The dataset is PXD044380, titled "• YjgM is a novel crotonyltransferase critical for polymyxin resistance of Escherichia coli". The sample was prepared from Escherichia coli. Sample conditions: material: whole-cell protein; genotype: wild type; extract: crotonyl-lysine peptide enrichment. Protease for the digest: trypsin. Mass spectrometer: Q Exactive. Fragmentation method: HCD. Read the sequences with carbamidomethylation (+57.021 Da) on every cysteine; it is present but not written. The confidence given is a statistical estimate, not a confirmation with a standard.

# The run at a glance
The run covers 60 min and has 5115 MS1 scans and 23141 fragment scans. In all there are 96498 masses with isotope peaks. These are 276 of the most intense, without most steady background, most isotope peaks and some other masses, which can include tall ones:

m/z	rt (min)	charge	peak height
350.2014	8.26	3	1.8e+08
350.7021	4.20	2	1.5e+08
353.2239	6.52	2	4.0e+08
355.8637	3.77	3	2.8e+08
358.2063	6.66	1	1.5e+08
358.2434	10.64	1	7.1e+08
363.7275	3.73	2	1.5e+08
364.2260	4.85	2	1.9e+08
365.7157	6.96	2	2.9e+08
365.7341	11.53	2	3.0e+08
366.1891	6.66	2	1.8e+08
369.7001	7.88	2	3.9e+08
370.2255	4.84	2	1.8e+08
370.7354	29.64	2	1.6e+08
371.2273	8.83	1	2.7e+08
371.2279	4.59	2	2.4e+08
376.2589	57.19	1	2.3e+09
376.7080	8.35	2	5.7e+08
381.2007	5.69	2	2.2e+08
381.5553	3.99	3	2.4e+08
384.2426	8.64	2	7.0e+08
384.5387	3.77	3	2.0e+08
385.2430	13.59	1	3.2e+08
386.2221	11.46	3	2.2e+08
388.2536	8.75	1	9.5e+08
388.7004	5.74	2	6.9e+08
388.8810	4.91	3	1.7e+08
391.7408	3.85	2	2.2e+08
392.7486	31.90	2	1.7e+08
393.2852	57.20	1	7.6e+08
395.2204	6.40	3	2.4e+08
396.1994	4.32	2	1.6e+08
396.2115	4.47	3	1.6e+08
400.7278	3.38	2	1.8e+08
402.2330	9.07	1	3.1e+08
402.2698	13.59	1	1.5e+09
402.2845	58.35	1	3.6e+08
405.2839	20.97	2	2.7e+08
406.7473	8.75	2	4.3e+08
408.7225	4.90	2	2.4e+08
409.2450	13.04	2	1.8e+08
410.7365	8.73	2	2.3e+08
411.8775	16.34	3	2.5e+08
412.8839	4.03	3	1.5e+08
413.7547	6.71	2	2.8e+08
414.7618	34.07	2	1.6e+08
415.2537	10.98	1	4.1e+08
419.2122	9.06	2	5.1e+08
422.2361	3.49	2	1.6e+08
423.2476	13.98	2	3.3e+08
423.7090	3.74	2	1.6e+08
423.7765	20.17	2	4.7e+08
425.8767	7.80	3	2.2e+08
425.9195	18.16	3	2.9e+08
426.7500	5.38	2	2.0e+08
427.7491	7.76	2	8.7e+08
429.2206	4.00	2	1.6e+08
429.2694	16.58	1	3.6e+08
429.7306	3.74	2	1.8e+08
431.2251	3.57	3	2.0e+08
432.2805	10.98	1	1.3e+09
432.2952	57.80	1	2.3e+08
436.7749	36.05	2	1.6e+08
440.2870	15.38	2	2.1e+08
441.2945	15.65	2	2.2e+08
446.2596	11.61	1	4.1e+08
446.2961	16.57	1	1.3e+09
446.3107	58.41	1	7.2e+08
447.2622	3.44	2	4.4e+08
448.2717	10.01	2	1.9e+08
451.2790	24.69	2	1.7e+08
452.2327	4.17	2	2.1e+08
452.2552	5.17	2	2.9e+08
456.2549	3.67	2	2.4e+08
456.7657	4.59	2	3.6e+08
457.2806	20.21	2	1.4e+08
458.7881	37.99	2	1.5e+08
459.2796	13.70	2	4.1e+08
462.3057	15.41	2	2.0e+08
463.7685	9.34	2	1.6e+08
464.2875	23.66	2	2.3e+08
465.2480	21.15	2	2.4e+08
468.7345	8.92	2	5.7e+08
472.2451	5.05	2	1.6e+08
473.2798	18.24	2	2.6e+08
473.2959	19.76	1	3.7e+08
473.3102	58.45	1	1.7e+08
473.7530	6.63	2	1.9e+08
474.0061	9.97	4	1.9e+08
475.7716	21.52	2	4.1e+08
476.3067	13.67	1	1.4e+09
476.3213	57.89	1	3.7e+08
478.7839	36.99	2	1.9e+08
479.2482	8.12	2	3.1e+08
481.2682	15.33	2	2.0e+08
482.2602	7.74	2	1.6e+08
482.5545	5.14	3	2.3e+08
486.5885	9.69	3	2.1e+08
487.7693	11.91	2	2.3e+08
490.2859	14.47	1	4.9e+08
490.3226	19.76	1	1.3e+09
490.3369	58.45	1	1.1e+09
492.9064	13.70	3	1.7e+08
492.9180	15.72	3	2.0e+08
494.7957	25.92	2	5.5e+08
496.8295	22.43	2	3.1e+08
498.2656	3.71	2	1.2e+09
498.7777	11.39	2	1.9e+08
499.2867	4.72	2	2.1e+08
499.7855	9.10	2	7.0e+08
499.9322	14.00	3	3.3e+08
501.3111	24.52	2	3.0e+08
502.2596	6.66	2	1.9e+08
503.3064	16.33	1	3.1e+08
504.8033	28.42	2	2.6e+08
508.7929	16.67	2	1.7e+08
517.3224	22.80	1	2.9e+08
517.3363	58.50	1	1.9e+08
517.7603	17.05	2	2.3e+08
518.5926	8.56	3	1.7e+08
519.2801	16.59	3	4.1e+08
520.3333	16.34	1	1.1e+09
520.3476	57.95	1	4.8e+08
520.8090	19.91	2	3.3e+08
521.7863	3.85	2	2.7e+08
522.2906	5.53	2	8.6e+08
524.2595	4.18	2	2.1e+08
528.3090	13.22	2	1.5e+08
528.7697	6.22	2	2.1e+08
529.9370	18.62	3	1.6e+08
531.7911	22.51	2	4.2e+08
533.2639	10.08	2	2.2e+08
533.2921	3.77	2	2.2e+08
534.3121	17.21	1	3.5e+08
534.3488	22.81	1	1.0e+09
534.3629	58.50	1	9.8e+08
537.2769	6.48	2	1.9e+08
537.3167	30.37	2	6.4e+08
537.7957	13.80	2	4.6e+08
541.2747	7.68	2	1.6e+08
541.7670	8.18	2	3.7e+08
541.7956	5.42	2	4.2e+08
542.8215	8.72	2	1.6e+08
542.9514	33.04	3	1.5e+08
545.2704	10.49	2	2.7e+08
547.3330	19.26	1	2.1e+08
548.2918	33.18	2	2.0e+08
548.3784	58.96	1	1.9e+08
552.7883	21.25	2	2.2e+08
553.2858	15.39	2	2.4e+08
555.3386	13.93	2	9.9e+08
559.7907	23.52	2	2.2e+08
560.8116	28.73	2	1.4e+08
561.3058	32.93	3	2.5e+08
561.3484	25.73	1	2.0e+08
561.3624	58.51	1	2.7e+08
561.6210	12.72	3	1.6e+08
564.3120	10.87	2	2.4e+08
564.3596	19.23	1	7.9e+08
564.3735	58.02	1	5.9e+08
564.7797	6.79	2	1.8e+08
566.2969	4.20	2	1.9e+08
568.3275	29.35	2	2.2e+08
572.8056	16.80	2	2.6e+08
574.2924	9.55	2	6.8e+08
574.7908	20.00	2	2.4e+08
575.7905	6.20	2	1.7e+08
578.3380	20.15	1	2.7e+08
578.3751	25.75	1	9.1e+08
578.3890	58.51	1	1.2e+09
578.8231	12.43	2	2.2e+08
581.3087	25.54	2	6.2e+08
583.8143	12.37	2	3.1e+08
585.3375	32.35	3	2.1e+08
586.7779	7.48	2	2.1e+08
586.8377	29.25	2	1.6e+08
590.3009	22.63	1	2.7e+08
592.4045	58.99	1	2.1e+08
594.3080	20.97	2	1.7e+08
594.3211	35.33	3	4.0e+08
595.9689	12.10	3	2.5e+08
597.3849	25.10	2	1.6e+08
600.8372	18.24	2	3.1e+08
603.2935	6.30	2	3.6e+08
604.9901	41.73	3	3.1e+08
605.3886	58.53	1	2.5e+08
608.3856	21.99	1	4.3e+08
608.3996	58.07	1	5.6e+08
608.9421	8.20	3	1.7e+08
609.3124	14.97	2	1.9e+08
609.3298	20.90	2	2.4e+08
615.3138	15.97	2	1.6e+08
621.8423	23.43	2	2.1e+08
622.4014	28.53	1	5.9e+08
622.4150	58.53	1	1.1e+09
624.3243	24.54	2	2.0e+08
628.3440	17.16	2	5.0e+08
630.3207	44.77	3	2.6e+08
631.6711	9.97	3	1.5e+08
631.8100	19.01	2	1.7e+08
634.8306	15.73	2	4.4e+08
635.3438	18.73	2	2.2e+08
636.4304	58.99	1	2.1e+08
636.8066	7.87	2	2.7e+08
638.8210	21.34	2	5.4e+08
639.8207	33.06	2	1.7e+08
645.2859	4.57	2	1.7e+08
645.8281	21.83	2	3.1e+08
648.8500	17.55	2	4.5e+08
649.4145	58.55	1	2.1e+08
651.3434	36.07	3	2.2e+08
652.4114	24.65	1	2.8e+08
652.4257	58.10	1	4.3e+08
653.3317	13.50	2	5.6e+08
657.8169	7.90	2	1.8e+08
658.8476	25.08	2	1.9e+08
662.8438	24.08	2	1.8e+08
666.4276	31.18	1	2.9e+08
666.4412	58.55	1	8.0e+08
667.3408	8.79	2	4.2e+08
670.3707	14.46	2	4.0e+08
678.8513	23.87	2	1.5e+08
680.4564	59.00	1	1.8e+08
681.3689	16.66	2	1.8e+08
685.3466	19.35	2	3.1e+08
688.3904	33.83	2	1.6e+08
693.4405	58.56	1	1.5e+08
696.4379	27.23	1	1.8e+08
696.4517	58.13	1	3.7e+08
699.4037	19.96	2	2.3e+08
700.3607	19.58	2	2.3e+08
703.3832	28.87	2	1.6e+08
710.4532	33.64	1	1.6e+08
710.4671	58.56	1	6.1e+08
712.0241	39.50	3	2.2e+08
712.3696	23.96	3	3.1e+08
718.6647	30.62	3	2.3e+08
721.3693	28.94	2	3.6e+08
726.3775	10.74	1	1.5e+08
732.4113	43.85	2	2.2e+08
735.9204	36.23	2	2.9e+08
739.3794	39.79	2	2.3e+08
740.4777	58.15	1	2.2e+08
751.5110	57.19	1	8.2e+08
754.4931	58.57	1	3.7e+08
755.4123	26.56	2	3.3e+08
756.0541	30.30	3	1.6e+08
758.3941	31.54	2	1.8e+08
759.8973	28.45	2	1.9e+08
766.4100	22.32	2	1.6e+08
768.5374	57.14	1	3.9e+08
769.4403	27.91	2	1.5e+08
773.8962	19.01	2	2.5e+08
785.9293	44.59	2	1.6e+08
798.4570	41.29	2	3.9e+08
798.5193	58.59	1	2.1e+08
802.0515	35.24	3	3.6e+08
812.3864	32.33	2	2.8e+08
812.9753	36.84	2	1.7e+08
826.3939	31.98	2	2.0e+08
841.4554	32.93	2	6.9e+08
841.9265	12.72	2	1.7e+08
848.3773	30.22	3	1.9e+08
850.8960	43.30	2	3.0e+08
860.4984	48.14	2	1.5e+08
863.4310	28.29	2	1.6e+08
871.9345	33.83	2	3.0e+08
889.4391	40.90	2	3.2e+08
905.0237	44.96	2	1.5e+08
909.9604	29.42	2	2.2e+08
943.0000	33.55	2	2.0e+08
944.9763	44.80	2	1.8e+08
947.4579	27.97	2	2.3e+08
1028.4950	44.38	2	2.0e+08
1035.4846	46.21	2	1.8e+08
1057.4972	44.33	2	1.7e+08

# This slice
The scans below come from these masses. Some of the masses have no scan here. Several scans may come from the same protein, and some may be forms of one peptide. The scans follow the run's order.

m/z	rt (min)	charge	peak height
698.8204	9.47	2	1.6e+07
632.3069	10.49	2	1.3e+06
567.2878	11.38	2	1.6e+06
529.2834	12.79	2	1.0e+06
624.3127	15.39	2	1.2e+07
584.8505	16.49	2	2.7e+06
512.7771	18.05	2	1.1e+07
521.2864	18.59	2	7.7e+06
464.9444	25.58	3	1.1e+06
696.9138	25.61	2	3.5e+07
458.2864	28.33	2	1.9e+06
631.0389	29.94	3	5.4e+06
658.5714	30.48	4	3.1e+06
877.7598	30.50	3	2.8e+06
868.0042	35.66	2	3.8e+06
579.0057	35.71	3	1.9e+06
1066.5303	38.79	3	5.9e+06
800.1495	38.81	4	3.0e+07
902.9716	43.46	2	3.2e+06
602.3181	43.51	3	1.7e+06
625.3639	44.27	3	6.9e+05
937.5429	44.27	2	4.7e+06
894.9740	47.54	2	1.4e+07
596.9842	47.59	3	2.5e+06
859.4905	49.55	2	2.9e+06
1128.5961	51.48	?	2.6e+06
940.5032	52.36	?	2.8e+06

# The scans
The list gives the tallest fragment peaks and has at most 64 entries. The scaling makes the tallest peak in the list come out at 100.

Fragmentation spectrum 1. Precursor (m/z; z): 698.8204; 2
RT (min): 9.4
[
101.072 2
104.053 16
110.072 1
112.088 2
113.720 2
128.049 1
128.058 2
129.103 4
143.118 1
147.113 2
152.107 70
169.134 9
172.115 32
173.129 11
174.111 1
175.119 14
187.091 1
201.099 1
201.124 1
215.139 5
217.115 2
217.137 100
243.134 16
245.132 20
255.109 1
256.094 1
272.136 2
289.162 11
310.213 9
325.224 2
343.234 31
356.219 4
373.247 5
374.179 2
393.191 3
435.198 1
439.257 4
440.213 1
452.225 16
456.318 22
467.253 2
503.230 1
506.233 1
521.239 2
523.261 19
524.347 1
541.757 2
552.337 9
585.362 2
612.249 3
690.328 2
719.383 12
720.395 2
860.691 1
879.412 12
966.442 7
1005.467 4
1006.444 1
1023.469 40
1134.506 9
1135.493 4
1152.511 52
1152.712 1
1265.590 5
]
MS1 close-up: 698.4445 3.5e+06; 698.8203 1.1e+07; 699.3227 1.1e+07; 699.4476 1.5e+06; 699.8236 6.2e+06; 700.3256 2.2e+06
Peptide: MIEGSCK[+68.0262]AYNR (confidence 99%)
Source protein: Formate acetyltransferase 1 (pflB, P09373)
Interpreted peaks:
y1 175.119
y2 289.162
y3 452.225
y4 523.261
y5 719.383
y6 879.412
y6(2+) 440.213
y7 966.442
y8 1023.469
y9 1152.511
y10 1265.590
b2 245.132
b3 374.179
y2-17 272.136
y3-17 435.198
y4-17 506.233
y8-18 1005.467
y8-17 1006.444
y8-18(2+) 503.230
y9-18 1134.506
y9-17 1135.493
a2 217.137
int(IE-28) 215.139
int(IE) 243.134
immonium M 104.053
immonium R-17 112.088

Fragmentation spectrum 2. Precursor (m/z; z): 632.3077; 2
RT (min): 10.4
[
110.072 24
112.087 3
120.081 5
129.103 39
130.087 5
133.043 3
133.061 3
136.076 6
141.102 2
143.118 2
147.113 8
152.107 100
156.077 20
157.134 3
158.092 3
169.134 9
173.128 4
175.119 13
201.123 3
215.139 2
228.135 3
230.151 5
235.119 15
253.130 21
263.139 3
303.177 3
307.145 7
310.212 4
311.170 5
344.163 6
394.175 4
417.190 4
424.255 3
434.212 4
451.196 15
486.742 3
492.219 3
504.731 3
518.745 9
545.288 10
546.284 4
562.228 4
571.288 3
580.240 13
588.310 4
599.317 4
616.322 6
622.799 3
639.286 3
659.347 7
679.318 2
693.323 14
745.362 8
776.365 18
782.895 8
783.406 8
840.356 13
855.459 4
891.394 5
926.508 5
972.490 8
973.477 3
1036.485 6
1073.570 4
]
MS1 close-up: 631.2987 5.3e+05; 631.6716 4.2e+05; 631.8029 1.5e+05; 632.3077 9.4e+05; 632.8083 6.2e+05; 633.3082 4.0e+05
Peptide: GGIK[+68.0262]M[+15.9949]IEGSCK (confidence 90%)
Source protein: Formate acetyltransferase 1 (pflB, P09373)
Interpreted peaks:
y1 147.113
y2 307.145
y3 394.175
y4 451.196
y5 580.240
y6 693.323
y7 840.356
y8 1036.485
y8(2+) 518.745
b3 228.135
b4 424.255
b5 571.288
y1-18 129.103
y1-17 130.087
y5-18 562.228
y7-64 776.365
y8-64(2+) 486.742
immonium C(cam) 133.043

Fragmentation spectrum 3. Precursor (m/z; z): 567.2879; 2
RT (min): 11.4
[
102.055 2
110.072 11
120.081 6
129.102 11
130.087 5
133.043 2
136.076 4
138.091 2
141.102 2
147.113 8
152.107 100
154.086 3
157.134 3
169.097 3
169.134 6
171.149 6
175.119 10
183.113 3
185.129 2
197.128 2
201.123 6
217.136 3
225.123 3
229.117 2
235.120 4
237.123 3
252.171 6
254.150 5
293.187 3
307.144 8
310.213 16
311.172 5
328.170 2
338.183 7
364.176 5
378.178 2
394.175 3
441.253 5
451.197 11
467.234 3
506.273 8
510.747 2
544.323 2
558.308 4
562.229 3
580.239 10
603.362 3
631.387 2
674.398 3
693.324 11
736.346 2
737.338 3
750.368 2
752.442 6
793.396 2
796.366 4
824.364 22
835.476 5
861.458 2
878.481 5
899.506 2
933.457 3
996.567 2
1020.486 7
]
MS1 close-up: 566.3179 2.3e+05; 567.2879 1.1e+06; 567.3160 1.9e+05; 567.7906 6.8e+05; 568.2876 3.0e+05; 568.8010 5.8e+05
Against scan 2, this peptide measures about 130.04 Da lighter. Shared peaks include scan 2's y1, y2, y3, y4, y5 and y6. Moved by the same mass: that scan's b5 to 441.253 (b3 here).
Peptide: IK[+68.0262]MIEGSCK (confidence 90%)
Source protein: Formate acetyltransferase 1 (pflB, P09373)
Interpreted peaks:
y1 147.113
y2 307.144
y3 394.175
y4 451.197
y5 580.239
y6 693.324
y7 824.364
y8 1020.486
y8(2+) 510.747
b2 310.213
b3 441.253
y1-18 129.102
y1-17 130.087
y5-18 562.229
b2-17 293.187
immonium E 102.055
immonium C(cam) 133.043

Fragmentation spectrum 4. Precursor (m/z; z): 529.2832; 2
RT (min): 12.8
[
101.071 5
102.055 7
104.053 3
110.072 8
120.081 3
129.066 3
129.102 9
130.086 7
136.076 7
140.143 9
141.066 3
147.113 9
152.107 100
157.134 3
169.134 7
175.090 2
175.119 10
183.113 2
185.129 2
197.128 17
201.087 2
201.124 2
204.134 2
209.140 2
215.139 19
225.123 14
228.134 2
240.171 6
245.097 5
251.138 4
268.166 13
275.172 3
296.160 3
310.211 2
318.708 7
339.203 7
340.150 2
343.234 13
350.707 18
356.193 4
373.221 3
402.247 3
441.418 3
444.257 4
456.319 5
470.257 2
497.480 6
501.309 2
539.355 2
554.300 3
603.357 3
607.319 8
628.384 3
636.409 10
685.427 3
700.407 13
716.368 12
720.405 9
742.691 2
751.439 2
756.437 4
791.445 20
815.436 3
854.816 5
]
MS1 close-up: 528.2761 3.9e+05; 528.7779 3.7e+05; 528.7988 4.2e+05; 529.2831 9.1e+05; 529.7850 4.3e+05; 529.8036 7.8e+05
Peptide: ELDPM[+15.9949]IK[+68.0262]K (confidence 95%)
Source protein: Formate acetyltransferase 1 (pflB, P09373)
Interpreted peaks:
y1 147.113
y2 343.234
y3 456.319
y4 603.357
y5 700.407
y5(2+) 350.707
y6 815.436
y1-18 129.102
y1-17 130.086
y4-64 539.355
y5-64 636.409
y5-64(2+) 318.708
y6-64 751.439
b2-18 225.123
b3-18 340.150
a1 102.055
a2 215.139
int(PM[+15.9949]IK[+68.0262]) 554.300
immonium M 104.053

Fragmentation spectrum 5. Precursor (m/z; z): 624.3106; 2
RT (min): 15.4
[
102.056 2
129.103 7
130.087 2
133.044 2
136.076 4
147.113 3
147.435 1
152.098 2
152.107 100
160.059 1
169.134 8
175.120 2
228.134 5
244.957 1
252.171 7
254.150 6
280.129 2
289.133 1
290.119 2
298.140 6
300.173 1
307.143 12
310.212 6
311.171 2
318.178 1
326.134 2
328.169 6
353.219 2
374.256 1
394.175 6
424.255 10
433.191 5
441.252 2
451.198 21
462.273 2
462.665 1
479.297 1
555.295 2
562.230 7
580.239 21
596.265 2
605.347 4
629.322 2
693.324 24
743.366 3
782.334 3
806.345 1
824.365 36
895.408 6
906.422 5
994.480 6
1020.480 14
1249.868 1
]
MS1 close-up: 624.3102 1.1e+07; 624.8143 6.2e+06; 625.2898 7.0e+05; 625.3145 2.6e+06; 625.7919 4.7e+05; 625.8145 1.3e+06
Against scan 2, this peptide measures about 15.99 Da lighter. The peaks in common include scan 2's b3, b4, y1, y2, y3, y4, y5 and y6. Moved by the same mass: scan 2's b5 to 555.295, y7 to 824.365, y8 to 1020.480.
Peptide: GGIK[+68.0262]MIEGSCK (confidence 90%)
Source protein: Formate acetyltransferase 1 (pflB, P09373)
Interpreted peaks:
y1 147.113
y2 307.143
y3 394.175
y4 451.198
y5 580.239
y6 693.324
y7 824.365
y8 1020.480
b3 228.134
b4 424.255
b5 555.295
y1-18 129.103
y1-17 130.087
y2-18 289.133
y2-17 290.119
y4-18 433.191
y5-18 562.230
int(K[+68.0262]M-28) 300.173
int(IK[+68.0262]) 310.212
int(K[+68.0262]M) 328.169
int(IK[+68.0262]M) 441.252
immonium E 102.056
immonium C(cam) 133.044

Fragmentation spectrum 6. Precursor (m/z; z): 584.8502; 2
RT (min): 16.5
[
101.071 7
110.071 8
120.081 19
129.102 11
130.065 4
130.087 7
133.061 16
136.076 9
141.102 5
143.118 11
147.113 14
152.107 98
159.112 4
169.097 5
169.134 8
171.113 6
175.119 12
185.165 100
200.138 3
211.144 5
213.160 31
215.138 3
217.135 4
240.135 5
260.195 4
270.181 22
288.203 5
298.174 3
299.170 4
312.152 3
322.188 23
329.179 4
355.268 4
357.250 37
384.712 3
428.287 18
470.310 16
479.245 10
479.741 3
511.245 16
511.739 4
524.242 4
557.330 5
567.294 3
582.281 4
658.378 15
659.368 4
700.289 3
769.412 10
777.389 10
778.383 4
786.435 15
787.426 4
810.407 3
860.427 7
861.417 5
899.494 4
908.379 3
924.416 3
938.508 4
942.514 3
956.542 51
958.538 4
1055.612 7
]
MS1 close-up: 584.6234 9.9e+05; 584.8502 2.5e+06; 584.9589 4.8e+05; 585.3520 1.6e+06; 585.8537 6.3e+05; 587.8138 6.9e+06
Peptide: IVGLQTEAPLK (confidence 99%)
Source protein: Formate acetyltransferase 1 (pflB, P09373)
Interpreted peaks:
y1 147.113
y2 260.195
y3 357.250
y4 428.287
y5 557.330
y6 658.378
y7 786.435
y9 956.542
y10 1055.612
b2 213.160
b3 270.181
y1-18 129.102
y1-17 130.087
y7-17 769.412
y7-18(2+) 384.712
a2 185.165
int(AP-28) 141.102
int(GL-28) 143.118
int(AP) 169.097
int(GL) 171.113
int(PL) 211.144
int(GLQ) 299.170
immonium Q 101.071

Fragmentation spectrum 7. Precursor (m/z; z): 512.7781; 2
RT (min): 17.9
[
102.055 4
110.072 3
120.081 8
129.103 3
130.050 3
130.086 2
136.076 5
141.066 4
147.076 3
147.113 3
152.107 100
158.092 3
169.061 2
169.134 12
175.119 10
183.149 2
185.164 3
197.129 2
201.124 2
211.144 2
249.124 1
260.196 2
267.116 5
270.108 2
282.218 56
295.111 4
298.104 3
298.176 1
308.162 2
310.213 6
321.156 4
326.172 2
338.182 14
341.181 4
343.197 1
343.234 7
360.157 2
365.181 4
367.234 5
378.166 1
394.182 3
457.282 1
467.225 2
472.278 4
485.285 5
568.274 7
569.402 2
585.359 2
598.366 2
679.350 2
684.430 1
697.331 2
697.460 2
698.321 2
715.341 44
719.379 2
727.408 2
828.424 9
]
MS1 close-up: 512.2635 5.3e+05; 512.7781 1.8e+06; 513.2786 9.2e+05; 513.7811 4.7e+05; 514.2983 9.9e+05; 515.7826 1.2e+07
Peptide: K[+68.0262]IFTEYR (confidence 99%)
Source protein: Formate acetyltransferase 1 (pflB, P09373)
Interpreted peaks:
y1 175.119
y2 338.182
y3 467.225
y4 568.274
y5 715.341
y6 828.424
b2 310.213
b3 457.282
y1-17 158.092
y2-17 321.156
y5-18 697.331
y5-17 698.321
a1 169.134
a2 282.218
int(FT) 249.124
int(FTE-18) 360.157
int(FTE) 378.166
immonium E 102.055
immonium F 120.081
immonium Y 136.076

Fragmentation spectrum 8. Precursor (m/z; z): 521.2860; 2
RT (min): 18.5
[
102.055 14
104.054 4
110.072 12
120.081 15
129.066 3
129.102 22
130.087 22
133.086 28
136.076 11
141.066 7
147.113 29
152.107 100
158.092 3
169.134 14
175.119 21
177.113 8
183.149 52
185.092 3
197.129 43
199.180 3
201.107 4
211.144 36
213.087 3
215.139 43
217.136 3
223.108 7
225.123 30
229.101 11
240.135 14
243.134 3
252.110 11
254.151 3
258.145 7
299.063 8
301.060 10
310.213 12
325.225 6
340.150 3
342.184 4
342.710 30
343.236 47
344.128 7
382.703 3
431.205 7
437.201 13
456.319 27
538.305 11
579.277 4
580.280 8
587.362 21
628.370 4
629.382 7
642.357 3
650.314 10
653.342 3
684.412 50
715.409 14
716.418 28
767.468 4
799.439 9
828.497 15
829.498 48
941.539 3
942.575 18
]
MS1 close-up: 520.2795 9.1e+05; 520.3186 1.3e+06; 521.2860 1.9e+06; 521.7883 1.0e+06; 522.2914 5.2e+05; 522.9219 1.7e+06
Against scan 4, this peptide measures about 15.99 Da lighter. Recurring here: that scan's y1, y2 and y3. Moved by the same mass, divided by the ion's charge: scan 4's y4 to 587.362, y5 to 684.412, y5(2+) to 342.710, y6 to 799.439.
Peptide: ELDPMIK[+68.0262]K (confidence 98%)
Source protein: Formate acetyltransferase 1 (pflB, P09373)
Interpreted peaks:
y1 147.113
y2 343.236
y3 456.319
y4 587.362
y5 684.412
y5(2+) 342.710
y6 799.439
b2 243.134
y1-18 129.102
y1-17 130.087
y2-18 325.225
b2-18 225.123
b3-18 340.150
b4-18 437.201
a1 102.055
a2 215.139
int(PMI) 342.184
int(DPM) 344.128
int(PMIK[+68.0262]) 538.305
immonium M 104.054

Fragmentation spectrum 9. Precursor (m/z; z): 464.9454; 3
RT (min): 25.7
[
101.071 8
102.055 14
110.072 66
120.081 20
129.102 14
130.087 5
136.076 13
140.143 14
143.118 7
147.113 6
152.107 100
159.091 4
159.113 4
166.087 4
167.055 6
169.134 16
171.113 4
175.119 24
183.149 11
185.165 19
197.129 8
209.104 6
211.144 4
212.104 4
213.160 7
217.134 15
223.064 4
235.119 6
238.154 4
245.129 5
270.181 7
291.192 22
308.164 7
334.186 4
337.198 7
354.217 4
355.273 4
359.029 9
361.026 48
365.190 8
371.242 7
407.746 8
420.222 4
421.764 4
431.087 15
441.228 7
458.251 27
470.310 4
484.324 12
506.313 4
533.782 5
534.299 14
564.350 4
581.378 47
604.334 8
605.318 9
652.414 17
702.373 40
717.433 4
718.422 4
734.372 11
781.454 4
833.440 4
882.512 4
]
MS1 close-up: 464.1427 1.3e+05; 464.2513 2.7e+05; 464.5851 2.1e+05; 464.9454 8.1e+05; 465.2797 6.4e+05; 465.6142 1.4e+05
Relative to scan 6, the neutral mass is about 224.13 Da heavier. Recurring here: that scan's b2 and b3. Moved by the same mass: scan 6's y1 to 371.242 (y2 here), y2 to 484.324 (y3 here), y3 to 581.378 (y4 here), y4 to 652.414 (y5 here), y5 to 781.454 (y6 here).
Peptide: IVGLQTEAPLK[+68.0262]R (confidence 99%)
Source protein: Formate acetyltransferase 1 (pflB, P09373)
Interpreted peaks:
y1 175.119
y2 371.242
y3 484.324
y4 581.378
y4(2+) 291.192
y5 652.414
y6 781.454
y7 882.512
b2 213.160
b3 270.181
y2-17 354.217
y4-17 564.350
a2 185.165
immonium Q 101.071
immonium E 102.055

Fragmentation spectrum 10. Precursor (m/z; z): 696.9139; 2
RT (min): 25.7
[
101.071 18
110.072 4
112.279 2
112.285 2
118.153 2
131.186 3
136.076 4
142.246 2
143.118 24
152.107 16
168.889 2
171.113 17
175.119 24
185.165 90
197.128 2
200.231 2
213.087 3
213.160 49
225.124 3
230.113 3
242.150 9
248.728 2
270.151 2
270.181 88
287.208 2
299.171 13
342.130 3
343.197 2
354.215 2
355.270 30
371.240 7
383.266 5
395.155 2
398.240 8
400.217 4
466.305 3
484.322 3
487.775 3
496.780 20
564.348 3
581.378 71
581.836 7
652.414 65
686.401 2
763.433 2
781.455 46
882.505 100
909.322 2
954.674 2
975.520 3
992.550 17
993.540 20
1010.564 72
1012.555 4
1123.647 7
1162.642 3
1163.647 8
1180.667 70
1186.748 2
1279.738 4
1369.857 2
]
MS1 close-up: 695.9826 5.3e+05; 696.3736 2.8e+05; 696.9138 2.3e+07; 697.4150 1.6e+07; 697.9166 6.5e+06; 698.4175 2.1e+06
The same neutral mass as scan 9, at another charge and at about the same time. Shared peaks include that scan's b3, y1, y2, y3, y4, y5, y6 and y7.
Peptide: IVGLQTEAPLK[+68.0262]R (confidence 99%)
Source protein: Formate acetyltransferase 1 (pflB, P09373)
Interpreted peaks:
y1 175.119
y2 371.240
y3 484.322
y4 581.378
y5 652.414
y6 781.455
y7 882.505
y8 1010.564
y9 1123.647
y10 1180.667
y11 1279.738
b2 213.160
b3 270.181
b4 383.266
y2-17 354.215
y4-17 564.348
y8-18 992.550
y8-17 993.540
y8-18(2+) 496.780
y10-17 1163.647
y10-18(2+) 581.836
a2 185.165
a4 355.270
int(GL-28) 143.118
int(GL) 171.113
int(QT) 230.113
int(LQ) 242.150
int(GLQ) 299.171
int(LQT) 343.197
int(VGLQ) 398.240
int(GLQT) 400.217
immonium Q 101.071

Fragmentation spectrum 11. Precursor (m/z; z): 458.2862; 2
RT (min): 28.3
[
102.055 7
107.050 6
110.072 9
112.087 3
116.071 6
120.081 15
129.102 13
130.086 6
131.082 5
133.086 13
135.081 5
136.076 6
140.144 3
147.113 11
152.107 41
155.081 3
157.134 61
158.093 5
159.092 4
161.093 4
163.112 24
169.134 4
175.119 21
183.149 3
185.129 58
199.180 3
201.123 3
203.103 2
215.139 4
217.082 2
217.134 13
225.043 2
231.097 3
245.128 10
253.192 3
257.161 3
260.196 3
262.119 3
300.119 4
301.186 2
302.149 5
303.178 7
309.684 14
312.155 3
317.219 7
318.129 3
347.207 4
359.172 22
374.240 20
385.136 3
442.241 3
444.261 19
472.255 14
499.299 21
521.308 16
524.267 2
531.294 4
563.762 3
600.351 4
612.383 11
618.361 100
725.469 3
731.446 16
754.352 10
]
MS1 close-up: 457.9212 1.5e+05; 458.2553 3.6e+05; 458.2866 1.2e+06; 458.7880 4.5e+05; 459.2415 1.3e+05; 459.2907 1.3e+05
Peptide: ALIPFGGIK (confidence 99%)
Source protein: Formate acetyltransferase 1 (pflB, P09373)
Interpreted peaks:
y1 147.113
y2 260.196
y3 317.219
y4 374.240
y5 521.308
y6 618.361
y6(2+) 309.684
y7 731.446
b2 185.129
y1-18 129.102
y1-17 130.086
a2 157.134
int(PF-28) 217.134
int(PF) 245.128
int(FGG) 262.119
int(PFG) 302.149
int(PFGG) 359.172
int(PFGGI) 472.255
immonium F 120.081

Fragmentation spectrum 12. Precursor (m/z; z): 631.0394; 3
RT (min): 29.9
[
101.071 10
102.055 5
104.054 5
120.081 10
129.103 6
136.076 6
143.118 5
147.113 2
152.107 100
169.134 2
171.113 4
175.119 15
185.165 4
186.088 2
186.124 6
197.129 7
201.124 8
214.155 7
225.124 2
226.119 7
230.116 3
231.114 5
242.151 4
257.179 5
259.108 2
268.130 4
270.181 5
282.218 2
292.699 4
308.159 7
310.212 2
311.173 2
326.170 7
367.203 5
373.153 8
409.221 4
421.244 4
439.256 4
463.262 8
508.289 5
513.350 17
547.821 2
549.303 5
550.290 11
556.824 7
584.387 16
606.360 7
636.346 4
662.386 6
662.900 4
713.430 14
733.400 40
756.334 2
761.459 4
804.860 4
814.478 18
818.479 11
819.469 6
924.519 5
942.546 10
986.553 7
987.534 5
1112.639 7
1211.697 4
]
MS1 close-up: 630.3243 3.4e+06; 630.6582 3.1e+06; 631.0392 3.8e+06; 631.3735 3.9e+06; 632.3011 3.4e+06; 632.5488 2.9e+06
Peptide: QLEK[+68.0262]IVGLQTEAPLKR (confidence 99%)
Source protein: Formate acetyltransferase 1 (pflB, P09373)
Interpreted peaks:
y1 175.119
y4 513.350
y4(2+) 257.179
y5 584.387
y5(2+) 292.699
y6 713.430
y7 814.478
y8 942.546
y10 1112.639
y10(2+) 556.824
y11 1211.697
y11(2+) 606.360
y12(2+) 662.900
b2 242.151
y8-18 924.519
y8-17(2+) 463.262
y10-18(2+) 547.821
b2-17 225.124
b4-18 549.303
b4-17 550.290
b5-18 662.386
b6-18 761.459
b7-18 818.479
b7-17 819.469
a1 101.071
a2 214.155
int(GL-28) 143.118
int(GL) 171.113
int(QT) 230.116
int(IVG) 270.181
int(K[+68.0262]I-28) 282.218
int(EK[+68.0262]-18) 308.159
int(K[+68.0262]I) 310.212
int(EK[+68.0262]) 326.170
int(LEK[+68.0262]-18) 421.244
int(LEK[+68.0262]) 439.256
immonium E 102.055

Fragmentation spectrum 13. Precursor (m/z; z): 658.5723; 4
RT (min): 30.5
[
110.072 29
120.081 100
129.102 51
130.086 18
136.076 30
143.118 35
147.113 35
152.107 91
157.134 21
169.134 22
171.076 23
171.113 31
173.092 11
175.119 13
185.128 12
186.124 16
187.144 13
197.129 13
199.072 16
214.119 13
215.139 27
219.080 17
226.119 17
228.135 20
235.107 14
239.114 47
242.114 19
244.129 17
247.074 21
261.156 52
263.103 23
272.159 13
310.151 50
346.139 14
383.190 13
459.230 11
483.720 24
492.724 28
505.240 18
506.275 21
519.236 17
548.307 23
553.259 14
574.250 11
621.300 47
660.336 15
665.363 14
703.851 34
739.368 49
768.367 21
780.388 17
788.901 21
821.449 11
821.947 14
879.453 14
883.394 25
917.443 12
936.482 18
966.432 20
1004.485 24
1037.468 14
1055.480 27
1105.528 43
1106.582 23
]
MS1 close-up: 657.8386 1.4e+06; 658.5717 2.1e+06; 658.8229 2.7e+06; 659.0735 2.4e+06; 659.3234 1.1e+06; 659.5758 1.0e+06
Peptide: THAPVDFDTAVASTITSHDAGYINK (confidence 99%)
Source protein: Formate acetyltransferase 1 (pflB, P09373)
Interpreted peaks:
y1 147.113
y2 261.156
y6 665.363
y7 780.388
y8 917.443
y8(2+) 459.230
y9 1004.485
y10 1105.528
y12(2+) 660.336
y13(2+) 703.851
y14(2+) 739.368
y15(2+) 788.901
b2 239.114
b3 310.151
b5 506.275
b6 621.300
b7 768.367
b8 883.394
b9(2+) 492.724
b10 1055.480
y1-18 129.102
y1-17 130.086
y2-17 244.129
b9-18 966.432
b9-18(2+) 483.720
b10-18 1037.468
b10-18(2+) 519.236
int(AV-28) 143.118
int(PV-28) 169.134
int(AV) 171.113
int(TA) 173.092
int(TI-28) 187.144
int(PV) 197.129
int(TI) 215.139
int(IN) 228.135
int(DF-28) 235.107
int(DF) 263.103
int(TAV) 272.159
int(APVD) 383.190
int(PVDFD) 574.250
immonium H 110.072
immonium F 120.081
immonium Y 136.076

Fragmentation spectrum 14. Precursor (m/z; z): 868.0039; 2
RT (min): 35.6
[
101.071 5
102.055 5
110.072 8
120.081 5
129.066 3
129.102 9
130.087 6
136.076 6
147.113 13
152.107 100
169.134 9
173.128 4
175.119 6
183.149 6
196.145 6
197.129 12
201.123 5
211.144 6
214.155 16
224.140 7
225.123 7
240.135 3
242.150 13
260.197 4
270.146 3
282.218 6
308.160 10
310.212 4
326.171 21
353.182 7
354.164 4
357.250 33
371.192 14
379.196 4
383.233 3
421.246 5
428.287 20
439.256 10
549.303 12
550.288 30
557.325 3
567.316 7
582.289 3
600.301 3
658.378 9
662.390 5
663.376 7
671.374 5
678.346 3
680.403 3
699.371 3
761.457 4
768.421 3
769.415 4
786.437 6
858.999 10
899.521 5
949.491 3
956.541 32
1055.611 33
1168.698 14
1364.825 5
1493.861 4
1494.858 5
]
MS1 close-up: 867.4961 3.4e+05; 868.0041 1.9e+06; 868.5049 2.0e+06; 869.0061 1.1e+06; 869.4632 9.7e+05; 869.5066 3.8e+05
Compared with scan 12, this peptide measures about 156.10 Da lighter. The peaks in common include scan 12's b2. Moved by the same mass: that scan's y4 to 357.250 (y3 here), y5 to 428.287 (y4 here), y6 to 557.325 (y5 here), y7 to 658.378 (y6 here), y8 to 786.437 (y7 here).
Peptide: QLEK[+68.0262]IVGLQTEAPLK (confidence 99%)
Source protein: Formate acetyltransferase 1 (pflB, P09373)
Interpreted peaks:
y1 147.113
y2 260.197
y3 357.250
y4 428.287
y5 557.325
y6 658.378
y7 786.437
y8 899.521
y9 956.541
y10 1055.611
y11 1168.698
y12 1364.825
y13 1493.861
b2 242.150
b3 371.192
b4 567.316
b5 680.403
y1-18 129.102
y1-17 130.087
y7-18 768.421
y7-17 769.415
b2-18 224.140
b2-17 225.123
b3-18 353.182
b3-17 354.164
b4-18 549.303
b4-17 550.288
b5-18 662.390
b5-17 663.376
b6-18 761.457
a1 101.071
a2 214.155
parent-18(2+) 858.999
int(PL-28) 183.149
int(PL) 211.144
int(K[+68.0262]I-28) 282.218
int(EK[+68.0262]-18) 308.160
int(K[+68.0262]I) 310.212
int(EK[+68.0262]) 326.171
int(LEK[+68.0262]-18) 421.246
int(LEK[+68.0262]) 439.256
immonium E 102.055
y13 M+1 1494.858

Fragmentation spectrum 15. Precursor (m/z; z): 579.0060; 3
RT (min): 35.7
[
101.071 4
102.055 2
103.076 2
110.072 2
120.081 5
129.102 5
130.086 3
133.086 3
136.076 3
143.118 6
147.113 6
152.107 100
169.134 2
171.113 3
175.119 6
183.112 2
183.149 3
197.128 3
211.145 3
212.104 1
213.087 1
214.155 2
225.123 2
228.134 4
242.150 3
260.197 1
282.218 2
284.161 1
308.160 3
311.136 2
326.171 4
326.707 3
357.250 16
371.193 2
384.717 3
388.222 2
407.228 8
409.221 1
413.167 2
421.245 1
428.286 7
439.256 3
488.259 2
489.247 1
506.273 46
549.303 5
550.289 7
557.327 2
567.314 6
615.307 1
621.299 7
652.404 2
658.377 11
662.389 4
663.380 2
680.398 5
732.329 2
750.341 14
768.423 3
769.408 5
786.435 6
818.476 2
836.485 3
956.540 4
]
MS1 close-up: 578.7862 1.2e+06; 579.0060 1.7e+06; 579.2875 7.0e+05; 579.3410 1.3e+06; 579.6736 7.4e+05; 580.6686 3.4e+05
Same neutral mass as scan 14, at another charge and at about the same time. The peaks in common include that scan's y1, y2, y3, y4, y5, y6, y7 and y9.
Peptide: QLEK[+68.0262]IVGLQTEAPLK (confidence 99%)
Source protein: Formate acetyltransferase 1 (pflB, P09373)
Interpreted peaks:
y1 147.113
y2 260.197
y3 357.250
y4 428.286
y5 557.327
y6 658.377
y7 786.435
y9 956.540
b2 242.150
b3 371.193
b4 567.314
b4(2+) 284.161
b5 680.398
b7 836.485
y1-18 129.102
y1-17 130.086
y7-18 768.423
y7-17 769.408
y7-18(2+) 384.717
b2-17 225.123
b4-18 549.303
b4-17 550.289
b5-18 662.389
b7-18 818.476
a1 101.071
a2 214.155
a5 652.404
int(LEK[+68.0262]-18) 421.245
int(LEK[+68.0262]) 439.256
immonium E 102.055

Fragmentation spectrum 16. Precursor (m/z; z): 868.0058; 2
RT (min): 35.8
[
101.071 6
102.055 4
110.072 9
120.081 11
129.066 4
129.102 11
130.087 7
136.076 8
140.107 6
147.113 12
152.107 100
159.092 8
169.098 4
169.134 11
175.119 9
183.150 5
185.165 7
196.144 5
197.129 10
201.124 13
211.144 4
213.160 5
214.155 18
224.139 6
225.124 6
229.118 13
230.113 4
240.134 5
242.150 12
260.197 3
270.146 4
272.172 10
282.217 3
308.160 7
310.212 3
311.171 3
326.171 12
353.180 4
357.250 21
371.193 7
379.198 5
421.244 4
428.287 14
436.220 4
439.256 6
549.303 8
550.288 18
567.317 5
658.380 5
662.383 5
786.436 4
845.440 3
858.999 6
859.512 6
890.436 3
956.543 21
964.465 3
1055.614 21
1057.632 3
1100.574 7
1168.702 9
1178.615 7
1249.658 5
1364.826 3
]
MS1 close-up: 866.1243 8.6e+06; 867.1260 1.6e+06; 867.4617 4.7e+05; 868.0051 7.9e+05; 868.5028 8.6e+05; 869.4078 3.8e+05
Same neutral mass as scan 15, at another charge and at about the same time. Shared peaks include scan 15's b4, y1, y2, y3, y4, y6, y7 and y9.
Peptide: QLEK[+68.0262]IVGLQTEAPLK (confidence 99%)
Source protein: Formate acetyltransferase 1 (pflB, P09373)
Interpreted peaks:
y1 147.113
y2 260.197
y3 357.250
y4 428.287
y6 658.380
y7 786.436
y9 956.543
y10 1055.614
y11 1168.702
y12 1364.826
b2 242.150
b3 371.193
b4 567.317
y1-18 129.102
y1-17 130.087
b2-18 224.139
b2-17 225.124
b3-18 353.180
b4-18 549.303
b4-17 550.288
b5-18 662.383
a1 101.071
a2 214.155
parent-18(2+) 858.999
int(LEK[+68.0262]-18) 421.244
int(LEK[+68.0262]) 439.256
immonium E 102.055

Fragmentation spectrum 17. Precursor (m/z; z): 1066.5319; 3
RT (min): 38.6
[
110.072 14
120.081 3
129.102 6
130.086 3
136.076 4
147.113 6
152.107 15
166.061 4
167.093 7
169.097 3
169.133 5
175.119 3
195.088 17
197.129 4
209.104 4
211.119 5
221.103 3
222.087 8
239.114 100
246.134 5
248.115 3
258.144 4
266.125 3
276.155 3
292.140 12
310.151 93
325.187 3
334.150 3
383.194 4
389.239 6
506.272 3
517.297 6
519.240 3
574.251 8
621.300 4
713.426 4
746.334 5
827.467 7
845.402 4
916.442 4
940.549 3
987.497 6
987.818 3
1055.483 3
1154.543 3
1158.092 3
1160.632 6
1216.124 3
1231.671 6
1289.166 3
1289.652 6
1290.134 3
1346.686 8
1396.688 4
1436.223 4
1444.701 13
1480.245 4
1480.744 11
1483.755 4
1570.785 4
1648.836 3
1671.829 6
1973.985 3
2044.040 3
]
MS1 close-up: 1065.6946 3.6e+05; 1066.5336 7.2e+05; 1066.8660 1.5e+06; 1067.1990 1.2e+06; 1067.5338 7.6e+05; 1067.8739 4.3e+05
Relative to scan 13, this peptide measures about 566.31 Da heavier. Recurring here: that scan's b2, b3, b5, b6, b10 and y1. Shifted by that mass: scan 13's y2 to 827.467 (y6 here), y6 to 1231.671 (y10 here), y7 to 1346.686 (y11 here), y8 to 1483.755 (y12 here), y9 to 1570.785 (y13 here).
Peptide: THAPVDFDTAVASTITSHDAGYINK[+68.0262]QLEK (confidence 99%)
Source protein: Formate acetyltransferase 1 (pflB, P09373)
Interpreted peaks:
y1 147.113
y2 276.155
y3 389.239
y4 517.297
y5 713.426
y6 827.467
y7 940.549
y9 1160.632
y10 1231.671
y11 1346.686
y12 1483.755
y13 1570.785
y14 1671.829
y18 2044.040
y21(2+) 1158.092
y26(2+) 1444.701
y27(2+) 1480.245
b2 239.114
b3 310.151
b5 506.272
b6 621.300
b10 1055.483
b11 1154.543
y1-18 129.102
y1-17 130.086
y2-18 258.144
y26-17(2+) 1436.223
b2-18 221.103
b3-18 292.140
b10-18(2+) 519.240
a2 211.119
int(AP) 169.097
int(PV-28) 169.133
int(PV) 197.129
int(HA) 209.104
int(K[+68.0262]Q) 325.187
int(APVD) 383.194
int(PVDFD) 574.251
immonium H 110.072
immonium F 120.081
immonium Y 136.076
y27(2+) M+1 1480.744

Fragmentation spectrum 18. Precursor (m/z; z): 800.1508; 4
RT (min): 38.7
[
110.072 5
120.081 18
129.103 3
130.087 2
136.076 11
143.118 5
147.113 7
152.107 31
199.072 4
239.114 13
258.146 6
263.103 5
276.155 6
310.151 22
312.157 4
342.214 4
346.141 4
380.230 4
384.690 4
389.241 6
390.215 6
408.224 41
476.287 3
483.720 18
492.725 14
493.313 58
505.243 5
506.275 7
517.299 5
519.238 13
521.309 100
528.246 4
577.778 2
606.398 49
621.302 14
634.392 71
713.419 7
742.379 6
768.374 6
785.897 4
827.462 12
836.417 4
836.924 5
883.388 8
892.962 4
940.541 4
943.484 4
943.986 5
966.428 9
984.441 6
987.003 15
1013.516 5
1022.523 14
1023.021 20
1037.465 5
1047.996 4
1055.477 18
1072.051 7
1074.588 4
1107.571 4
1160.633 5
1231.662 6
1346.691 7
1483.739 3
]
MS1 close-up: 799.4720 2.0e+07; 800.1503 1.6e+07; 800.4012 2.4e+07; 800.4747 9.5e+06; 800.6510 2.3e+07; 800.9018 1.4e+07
The same neutral mass as scan 17, in a different charge state and at about the same time. Recurring here: scan 17's y4, y5, y6, y7, y9, y10, y11 and y12.
Peptide: THAPVDFDTAVASTITSHDAGYINK[+68.0262]QLEK (confidence 99%)
Source protein: Formate acetyltransferase 1 (pflB, P09373)
Interpreted peaks:
y1 147.113
y2 276.155
y3 389.241
y4 517.299
y5 713.419
y6 827.462
y7 940.541
y9 1160.633
y10 1231.662
y11 1346.691
y12 1483.739
y12(2+) 742.379
y13(2+) 785.897
y14(2+) 836.417
y15(2+) 892.962
y16(2+) 943.484
y17(2+) 987.003
y18(2+) 1022.523
y19(2+) 1072.051
y20(2+) 1107.571
b2 239.114
b3 310.151
b5 506.275
b6 621.302
b7 768.374
b7(2+) 384.690
b8 883.388
b9 984.441
b9(2+) 492.725
b10 1055.477
b10(2+) 528.246
b11(2+) 577.778
b21(2+) 1047.996
y1-18 129.103
y1-17 130.087
y2-18 258.146
y18-18(2+) 1013.516
b9-18 966.428
b9-18(2+) 483.720
b10-18 1037.465
b10-18(2+) 519.238
int(DF) 263.103
int(PVD) 312.157
immonium H 110.072
immonium F 120.081
immonium Y 136.076
y14(2+) M+1 836.924
y16(2+) M+1 943.986
y18(2+) M+1 1023.021

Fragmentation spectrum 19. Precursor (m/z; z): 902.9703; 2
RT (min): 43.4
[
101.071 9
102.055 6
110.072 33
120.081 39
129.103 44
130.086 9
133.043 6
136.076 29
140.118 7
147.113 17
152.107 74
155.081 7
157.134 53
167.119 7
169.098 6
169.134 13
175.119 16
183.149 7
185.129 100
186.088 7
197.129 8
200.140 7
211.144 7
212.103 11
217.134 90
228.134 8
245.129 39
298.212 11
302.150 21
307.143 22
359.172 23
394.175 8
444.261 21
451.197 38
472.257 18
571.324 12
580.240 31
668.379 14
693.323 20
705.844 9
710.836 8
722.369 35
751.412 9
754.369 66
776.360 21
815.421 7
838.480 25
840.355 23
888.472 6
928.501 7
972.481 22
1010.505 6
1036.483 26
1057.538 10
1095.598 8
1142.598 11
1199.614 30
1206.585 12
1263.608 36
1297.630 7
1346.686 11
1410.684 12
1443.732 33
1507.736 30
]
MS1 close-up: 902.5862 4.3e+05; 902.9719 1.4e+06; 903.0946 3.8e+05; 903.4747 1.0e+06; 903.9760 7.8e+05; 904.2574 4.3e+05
Relative to scan 2, the neutral mass is about 541.33 Da heavier. The peaks in common include scan 2's y1, y2, y3, y4, y5, y6, y7 and y8.
Peptide: ALIPFGGIK[+68.0262]M[+15.9949]IEGSCK (confidence 99%)
Source protein: Formate acetyltransferase 1 (pflB, P09373)
Interpreted peaks:
y1 147.113
y2 307.143
y3 394.175
y4 451.197
y5 580.240
y6 693.323
y7 840.355
y8 1036.483
y10 1206.585
y11 1263.608
y12 1410.684
y12(2+) 705.844
y13 1507.736
y13(2+) 754.369
b2 185.129
b3 298.212
y1-18 129.103
y1-17 130.086
y7-64 776.360
y8-64 972.481
y11-64 1199.614
y12-64 1346.686
y13-64 1443.732
y13-64(2+) 722.369
b2-18 167.119
b10-17 1095.598
a2 157.134
int(IP-28) 183.149
int(IP) 211.144
int(PF-28) 217.134
int(GGI) 228.134
int(PF) 245.129
int(PFG) 302.150
int(PFGG) 359.172
int(PFGGI) 472.257
int(PFGGIK[+68.0262]) 668.379
immonium E 102.055
immonium F 120.081
immonium C(cam) 133.043

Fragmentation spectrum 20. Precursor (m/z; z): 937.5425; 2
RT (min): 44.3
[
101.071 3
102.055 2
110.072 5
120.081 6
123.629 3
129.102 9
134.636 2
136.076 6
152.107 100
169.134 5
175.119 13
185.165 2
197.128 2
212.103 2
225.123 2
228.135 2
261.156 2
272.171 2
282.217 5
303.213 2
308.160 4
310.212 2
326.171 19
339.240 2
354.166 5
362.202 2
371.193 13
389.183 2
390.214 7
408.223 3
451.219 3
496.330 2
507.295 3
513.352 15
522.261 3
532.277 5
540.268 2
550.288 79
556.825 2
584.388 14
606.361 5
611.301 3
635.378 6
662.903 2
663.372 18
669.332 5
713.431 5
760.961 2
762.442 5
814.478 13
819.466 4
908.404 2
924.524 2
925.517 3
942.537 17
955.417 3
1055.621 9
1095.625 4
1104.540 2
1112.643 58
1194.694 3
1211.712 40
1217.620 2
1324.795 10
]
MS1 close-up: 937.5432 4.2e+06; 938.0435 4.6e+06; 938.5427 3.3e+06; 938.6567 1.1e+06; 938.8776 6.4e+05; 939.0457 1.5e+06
Compared with scan 12, the neutral mass is about 17.03 Da lighter. Shared peaks include that scan's y6, y7, y8, y10, y10(2+), y11, y11(2+) and y12(2+). Moved by the same mass: scan 12's b2 to 225.123.
Peptide: [-17.0265]-QLEK[+68.0262]IVGLQTEAPLKR (confidence 99%)
Source protein: Formate acetyltransferase 1 (pflB, P09373)
Interpreted peaks:
y1 175.119
y2 303.213
y4 513.352
y5 584.388
y6 713.431
y7 814.478
y8 942.537
y9 1055.621
y10 1112.643
y10(2+) 556.825
y11 1211.712
y11(2+) 606.361
y12 1324.795
y12(2+) 662.903
y13(2+) 760.961
b2 225.123
b3 354.166
b4 550.288
b5 663.372
b6 762.442
b7 819.466
y4-17 496.330
y8-18 924.524
y8-17 925.517
y10-17 1095.625
y11-17 1194.694
b4-18 532.277
a2 197.128
a3 326.171
a5 635.378
int(K[+68.0262]I-28) 282.217
int(K[+68.0262]I) 310.212
int(PLK) 339.240
immonium Q 101.071
immonium E 102.055

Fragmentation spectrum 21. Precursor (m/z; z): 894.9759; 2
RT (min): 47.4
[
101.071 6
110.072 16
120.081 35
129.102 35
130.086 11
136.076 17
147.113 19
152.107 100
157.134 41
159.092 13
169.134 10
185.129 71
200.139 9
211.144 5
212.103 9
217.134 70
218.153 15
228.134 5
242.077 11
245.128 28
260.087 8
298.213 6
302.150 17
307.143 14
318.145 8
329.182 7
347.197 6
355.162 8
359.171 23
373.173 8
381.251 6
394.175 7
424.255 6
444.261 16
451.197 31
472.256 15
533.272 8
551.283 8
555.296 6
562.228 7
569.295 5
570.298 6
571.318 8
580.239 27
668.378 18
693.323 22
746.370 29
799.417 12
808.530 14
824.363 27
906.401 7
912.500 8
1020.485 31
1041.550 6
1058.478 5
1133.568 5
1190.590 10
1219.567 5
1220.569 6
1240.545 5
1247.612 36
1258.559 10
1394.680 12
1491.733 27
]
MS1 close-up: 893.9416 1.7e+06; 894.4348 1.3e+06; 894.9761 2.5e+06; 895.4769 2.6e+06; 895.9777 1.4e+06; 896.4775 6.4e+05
Compared with scan 19, the neutral mass is about 15.99 Da lighter. The peaks in common include that scan's b2, b3, y1, y2, y3, y4, y5 and y6. Moved by the same mass: that scan's y7 to 824.363, y8 to 1020.485, y10 to 1190.590, y11 to 1247.612, y12 to 1394.680.
Peptide: ALIPFGGIK[+68.0262]MIEGSCK (confidence 99%)
Source protein: Formate acetyltransferase 1 (pflB, P09373)
Interpreted peaks:
y1 147.113
y2 307.143
y3 394.175
y4 451.197
y5 580.239
y6 693.323
y7 824.363
y8 1020.485
y9 1133.568
y10 1190.590
y11 1247.612
y12 1394.680
y13 1491.733
y13(2+) 746.370
b2 185.129
b3 298.213
y1-18 129.102
y1-17 130.086
y5-18 562.228
a2 157.134
int(IP) 211.144
int(PF-28) 217.134
int(GGI) 228.134
int(PF) 245.128
int(PFG) 302.150
int(PFGG) 359.171
int(GGIK[+68.0262]) 424.255
int(PFGGI) 472.256
int(K[+68.0262]MIE) 570.298
int(PFGGIK[+68.0262]) 668.378
immonium F 120.081

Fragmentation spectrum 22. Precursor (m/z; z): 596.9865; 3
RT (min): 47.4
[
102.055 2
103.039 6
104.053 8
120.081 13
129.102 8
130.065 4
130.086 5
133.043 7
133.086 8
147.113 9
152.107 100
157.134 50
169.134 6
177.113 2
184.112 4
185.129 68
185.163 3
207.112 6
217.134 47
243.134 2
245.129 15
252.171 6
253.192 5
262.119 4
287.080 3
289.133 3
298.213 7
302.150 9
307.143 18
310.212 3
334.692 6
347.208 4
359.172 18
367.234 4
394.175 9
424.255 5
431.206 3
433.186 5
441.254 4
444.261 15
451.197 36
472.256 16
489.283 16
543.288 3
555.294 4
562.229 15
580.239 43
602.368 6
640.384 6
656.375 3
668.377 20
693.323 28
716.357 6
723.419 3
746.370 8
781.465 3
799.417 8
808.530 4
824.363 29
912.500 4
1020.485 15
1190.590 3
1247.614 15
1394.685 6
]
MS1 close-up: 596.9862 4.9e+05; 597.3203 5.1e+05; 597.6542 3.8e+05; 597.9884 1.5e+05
The same neutral mass as scan 21, at another charge and at about the same time. Recurring here: scan 21's y5, y6, y7, y8, y10, y11, y12 and y13(2+).
Peptide: ALIPFGGIK[+68.0262]MIEGSCK (confidence 99%)
Source protein: Formate acetyltransferase 1 (pflB, P09373)
Interpreted peaks:
y1 147.113
y2 307.143
y3 394.175
y4 451.197
y5 580.239
y6 693.323
y7 824.363
y8 1020.485
y10 1190.590
y11 1247.614
y12 1394.685
y13(2+) 746.370
b2 185.129
b3 298.213
b7 656.375
y1-18 129.102
y1-17 130.086
y2-18 289.133
y4-18 433.186
y5-18 562.229
a2 157.134
int(PF-28) 217.134
int(IE) 243.134
int(PF) 245.129
int(FGG) 262.119
int(PFG) 302.150
int(IK[+68.0262]) 310.212
int(PFGG) 359.172
int(GIK[+68.0262]) 367.234
int(GGIK[+68.0262]) 424.255
int(IK[+68.0262]M) 441.254
int(PFGGI) 472.256
int(PFGGIK[+68.0262]) 668.377
immonium E 102.055
immonium M 104.053
immonium F 120.081
immonium C(cam) 133.043

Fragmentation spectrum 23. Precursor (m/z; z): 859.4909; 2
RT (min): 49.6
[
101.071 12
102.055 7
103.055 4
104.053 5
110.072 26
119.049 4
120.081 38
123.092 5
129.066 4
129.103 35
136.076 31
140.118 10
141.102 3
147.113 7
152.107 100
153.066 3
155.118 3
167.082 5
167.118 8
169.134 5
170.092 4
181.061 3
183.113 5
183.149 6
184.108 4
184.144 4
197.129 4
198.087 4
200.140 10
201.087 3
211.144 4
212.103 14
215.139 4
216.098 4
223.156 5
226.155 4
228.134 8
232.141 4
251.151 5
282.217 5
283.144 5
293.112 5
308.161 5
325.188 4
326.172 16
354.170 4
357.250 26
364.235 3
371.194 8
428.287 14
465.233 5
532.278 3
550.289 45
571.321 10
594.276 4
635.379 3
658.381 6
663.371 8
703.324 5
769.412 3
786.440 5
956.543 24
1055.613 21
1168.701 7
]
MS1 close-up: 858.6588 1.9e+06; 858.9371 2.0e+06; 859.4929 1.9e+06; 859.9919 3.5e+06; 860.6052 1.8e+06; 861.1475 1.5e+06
Relative to scan 14, this peptide measures about 17.03 Da lighter. Recurring here: scan 14's y1, y3, y4, y6, y7, y9, y10 and y11. Shifted by that mass: scan 14's b3 to 354.170, b4 to 550.289, b5 to 663.371.
Peptide: [-17.0265]-QLEK[+68.0262]IVGLQTEAPLK (confidence 99%)
Source protein: Formate acetyltransferase 1 (pflB, P09373)
Interpreted peaks:
y1 147.113
y3 357.250
y4 428.287
y6 658.381
y7 786.440
y9 956.543
y10 1055.613
y11 1168.701
b3 354.170
b4 550.289
b5 663.371
y1-18 129.103
y7-17 769.412
b4-18 532.278
a2 197.129
a3 326.172
a5 635.379
immonium Q 101.071
immonium E 102.055

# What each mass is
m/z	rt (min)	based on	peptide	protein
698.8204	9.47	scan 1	MIEGSCK[+68.0262]AYNR	pflB
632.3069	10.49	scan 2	GGIK[+68.0262]M[+15.9949]IEGSCK	pflB
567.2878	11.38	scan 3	IK[+68.0262]MIEGSCK	pflB
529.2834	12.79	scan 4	ELDPM[+15.9949]IK[+68.0262]K	pflB
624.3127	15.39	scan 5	GGIK[+68.0262]MIEGSCK	pflB
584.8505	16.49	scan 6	IVGLQTEAPLK	pflB
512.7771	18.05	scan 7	K[+68.0262]IFTEYR	pflB
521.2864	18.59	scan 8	ELDPMIK[+68.0262]K	pflB
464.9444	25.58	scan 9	IVGLQTEAPLK[+68.0262]R	pflB
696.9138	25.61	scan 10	IVGLQTEAPLK[+68.0262]R	pflB
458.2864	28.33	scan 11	ALIPFGGIK	pflB
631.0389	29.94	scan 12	QLEK[+68.0262]IVGLQTEAPLKR	pflB
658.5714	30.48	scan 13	THAPVDFDTAVASTITSHDAGYINK	pflB
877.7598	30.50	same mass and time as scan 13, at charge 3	THAPVDFDTAVASTITSHDAGYINK	pflB
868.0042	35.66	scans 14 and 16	QLEK[+68.0262]IVGLQTEAPLK	pflB
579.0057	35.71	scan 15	QLEK[+68.0262]IVGLQTEAPLK	pflB
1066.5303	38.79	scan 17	THAPVDFDTAVASTITSHDAGYINK[+68.0262]QLEK	pflB
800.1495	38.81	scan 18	THAPVDFDTAVASTITSHDAGYINK[+68.0262]QLEK	pflB
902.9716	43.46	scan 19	ALIPFGGIK[+68.0262]M[+15.9949]IEGSCK	pflB
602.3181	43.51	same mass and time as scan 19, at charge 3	ALIPFGGIK[+68.0262]M[+15.9949]IEGSCK	pflB
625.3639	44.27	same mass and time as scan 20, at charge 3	[-17.0265]-QLEK[+68.0262]IVGLQTEAPLKR	pflB
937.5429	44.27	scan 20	[-17.0265]-QLEK[+68.0262]IVGLQTEAPLKR	pflB
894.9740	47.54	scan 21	ALIPFGGIK[+68.0262]MIEGSCK	pflB
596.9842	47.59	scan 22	ALIPFGGIK[+68.0262]MIEGSCK	pflB
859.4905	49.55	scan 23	[-17.0265]-QLEK[+68.0262]IVGLQTEAPLK	pflB
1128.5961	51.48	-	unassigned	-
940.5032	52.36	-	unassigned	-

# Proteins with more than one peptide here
- Scans 1, 2, 3, 4, 5, 6, 7, 8, 9, 10, 11, 12, 13, 14, 15, 16, 17, 18, 19, 20, 21, 22 and 23: 13 peptides of Formate acetyltransferase 1 (pflB, P09373). These scans cover residues 68-142 of its 760 residues.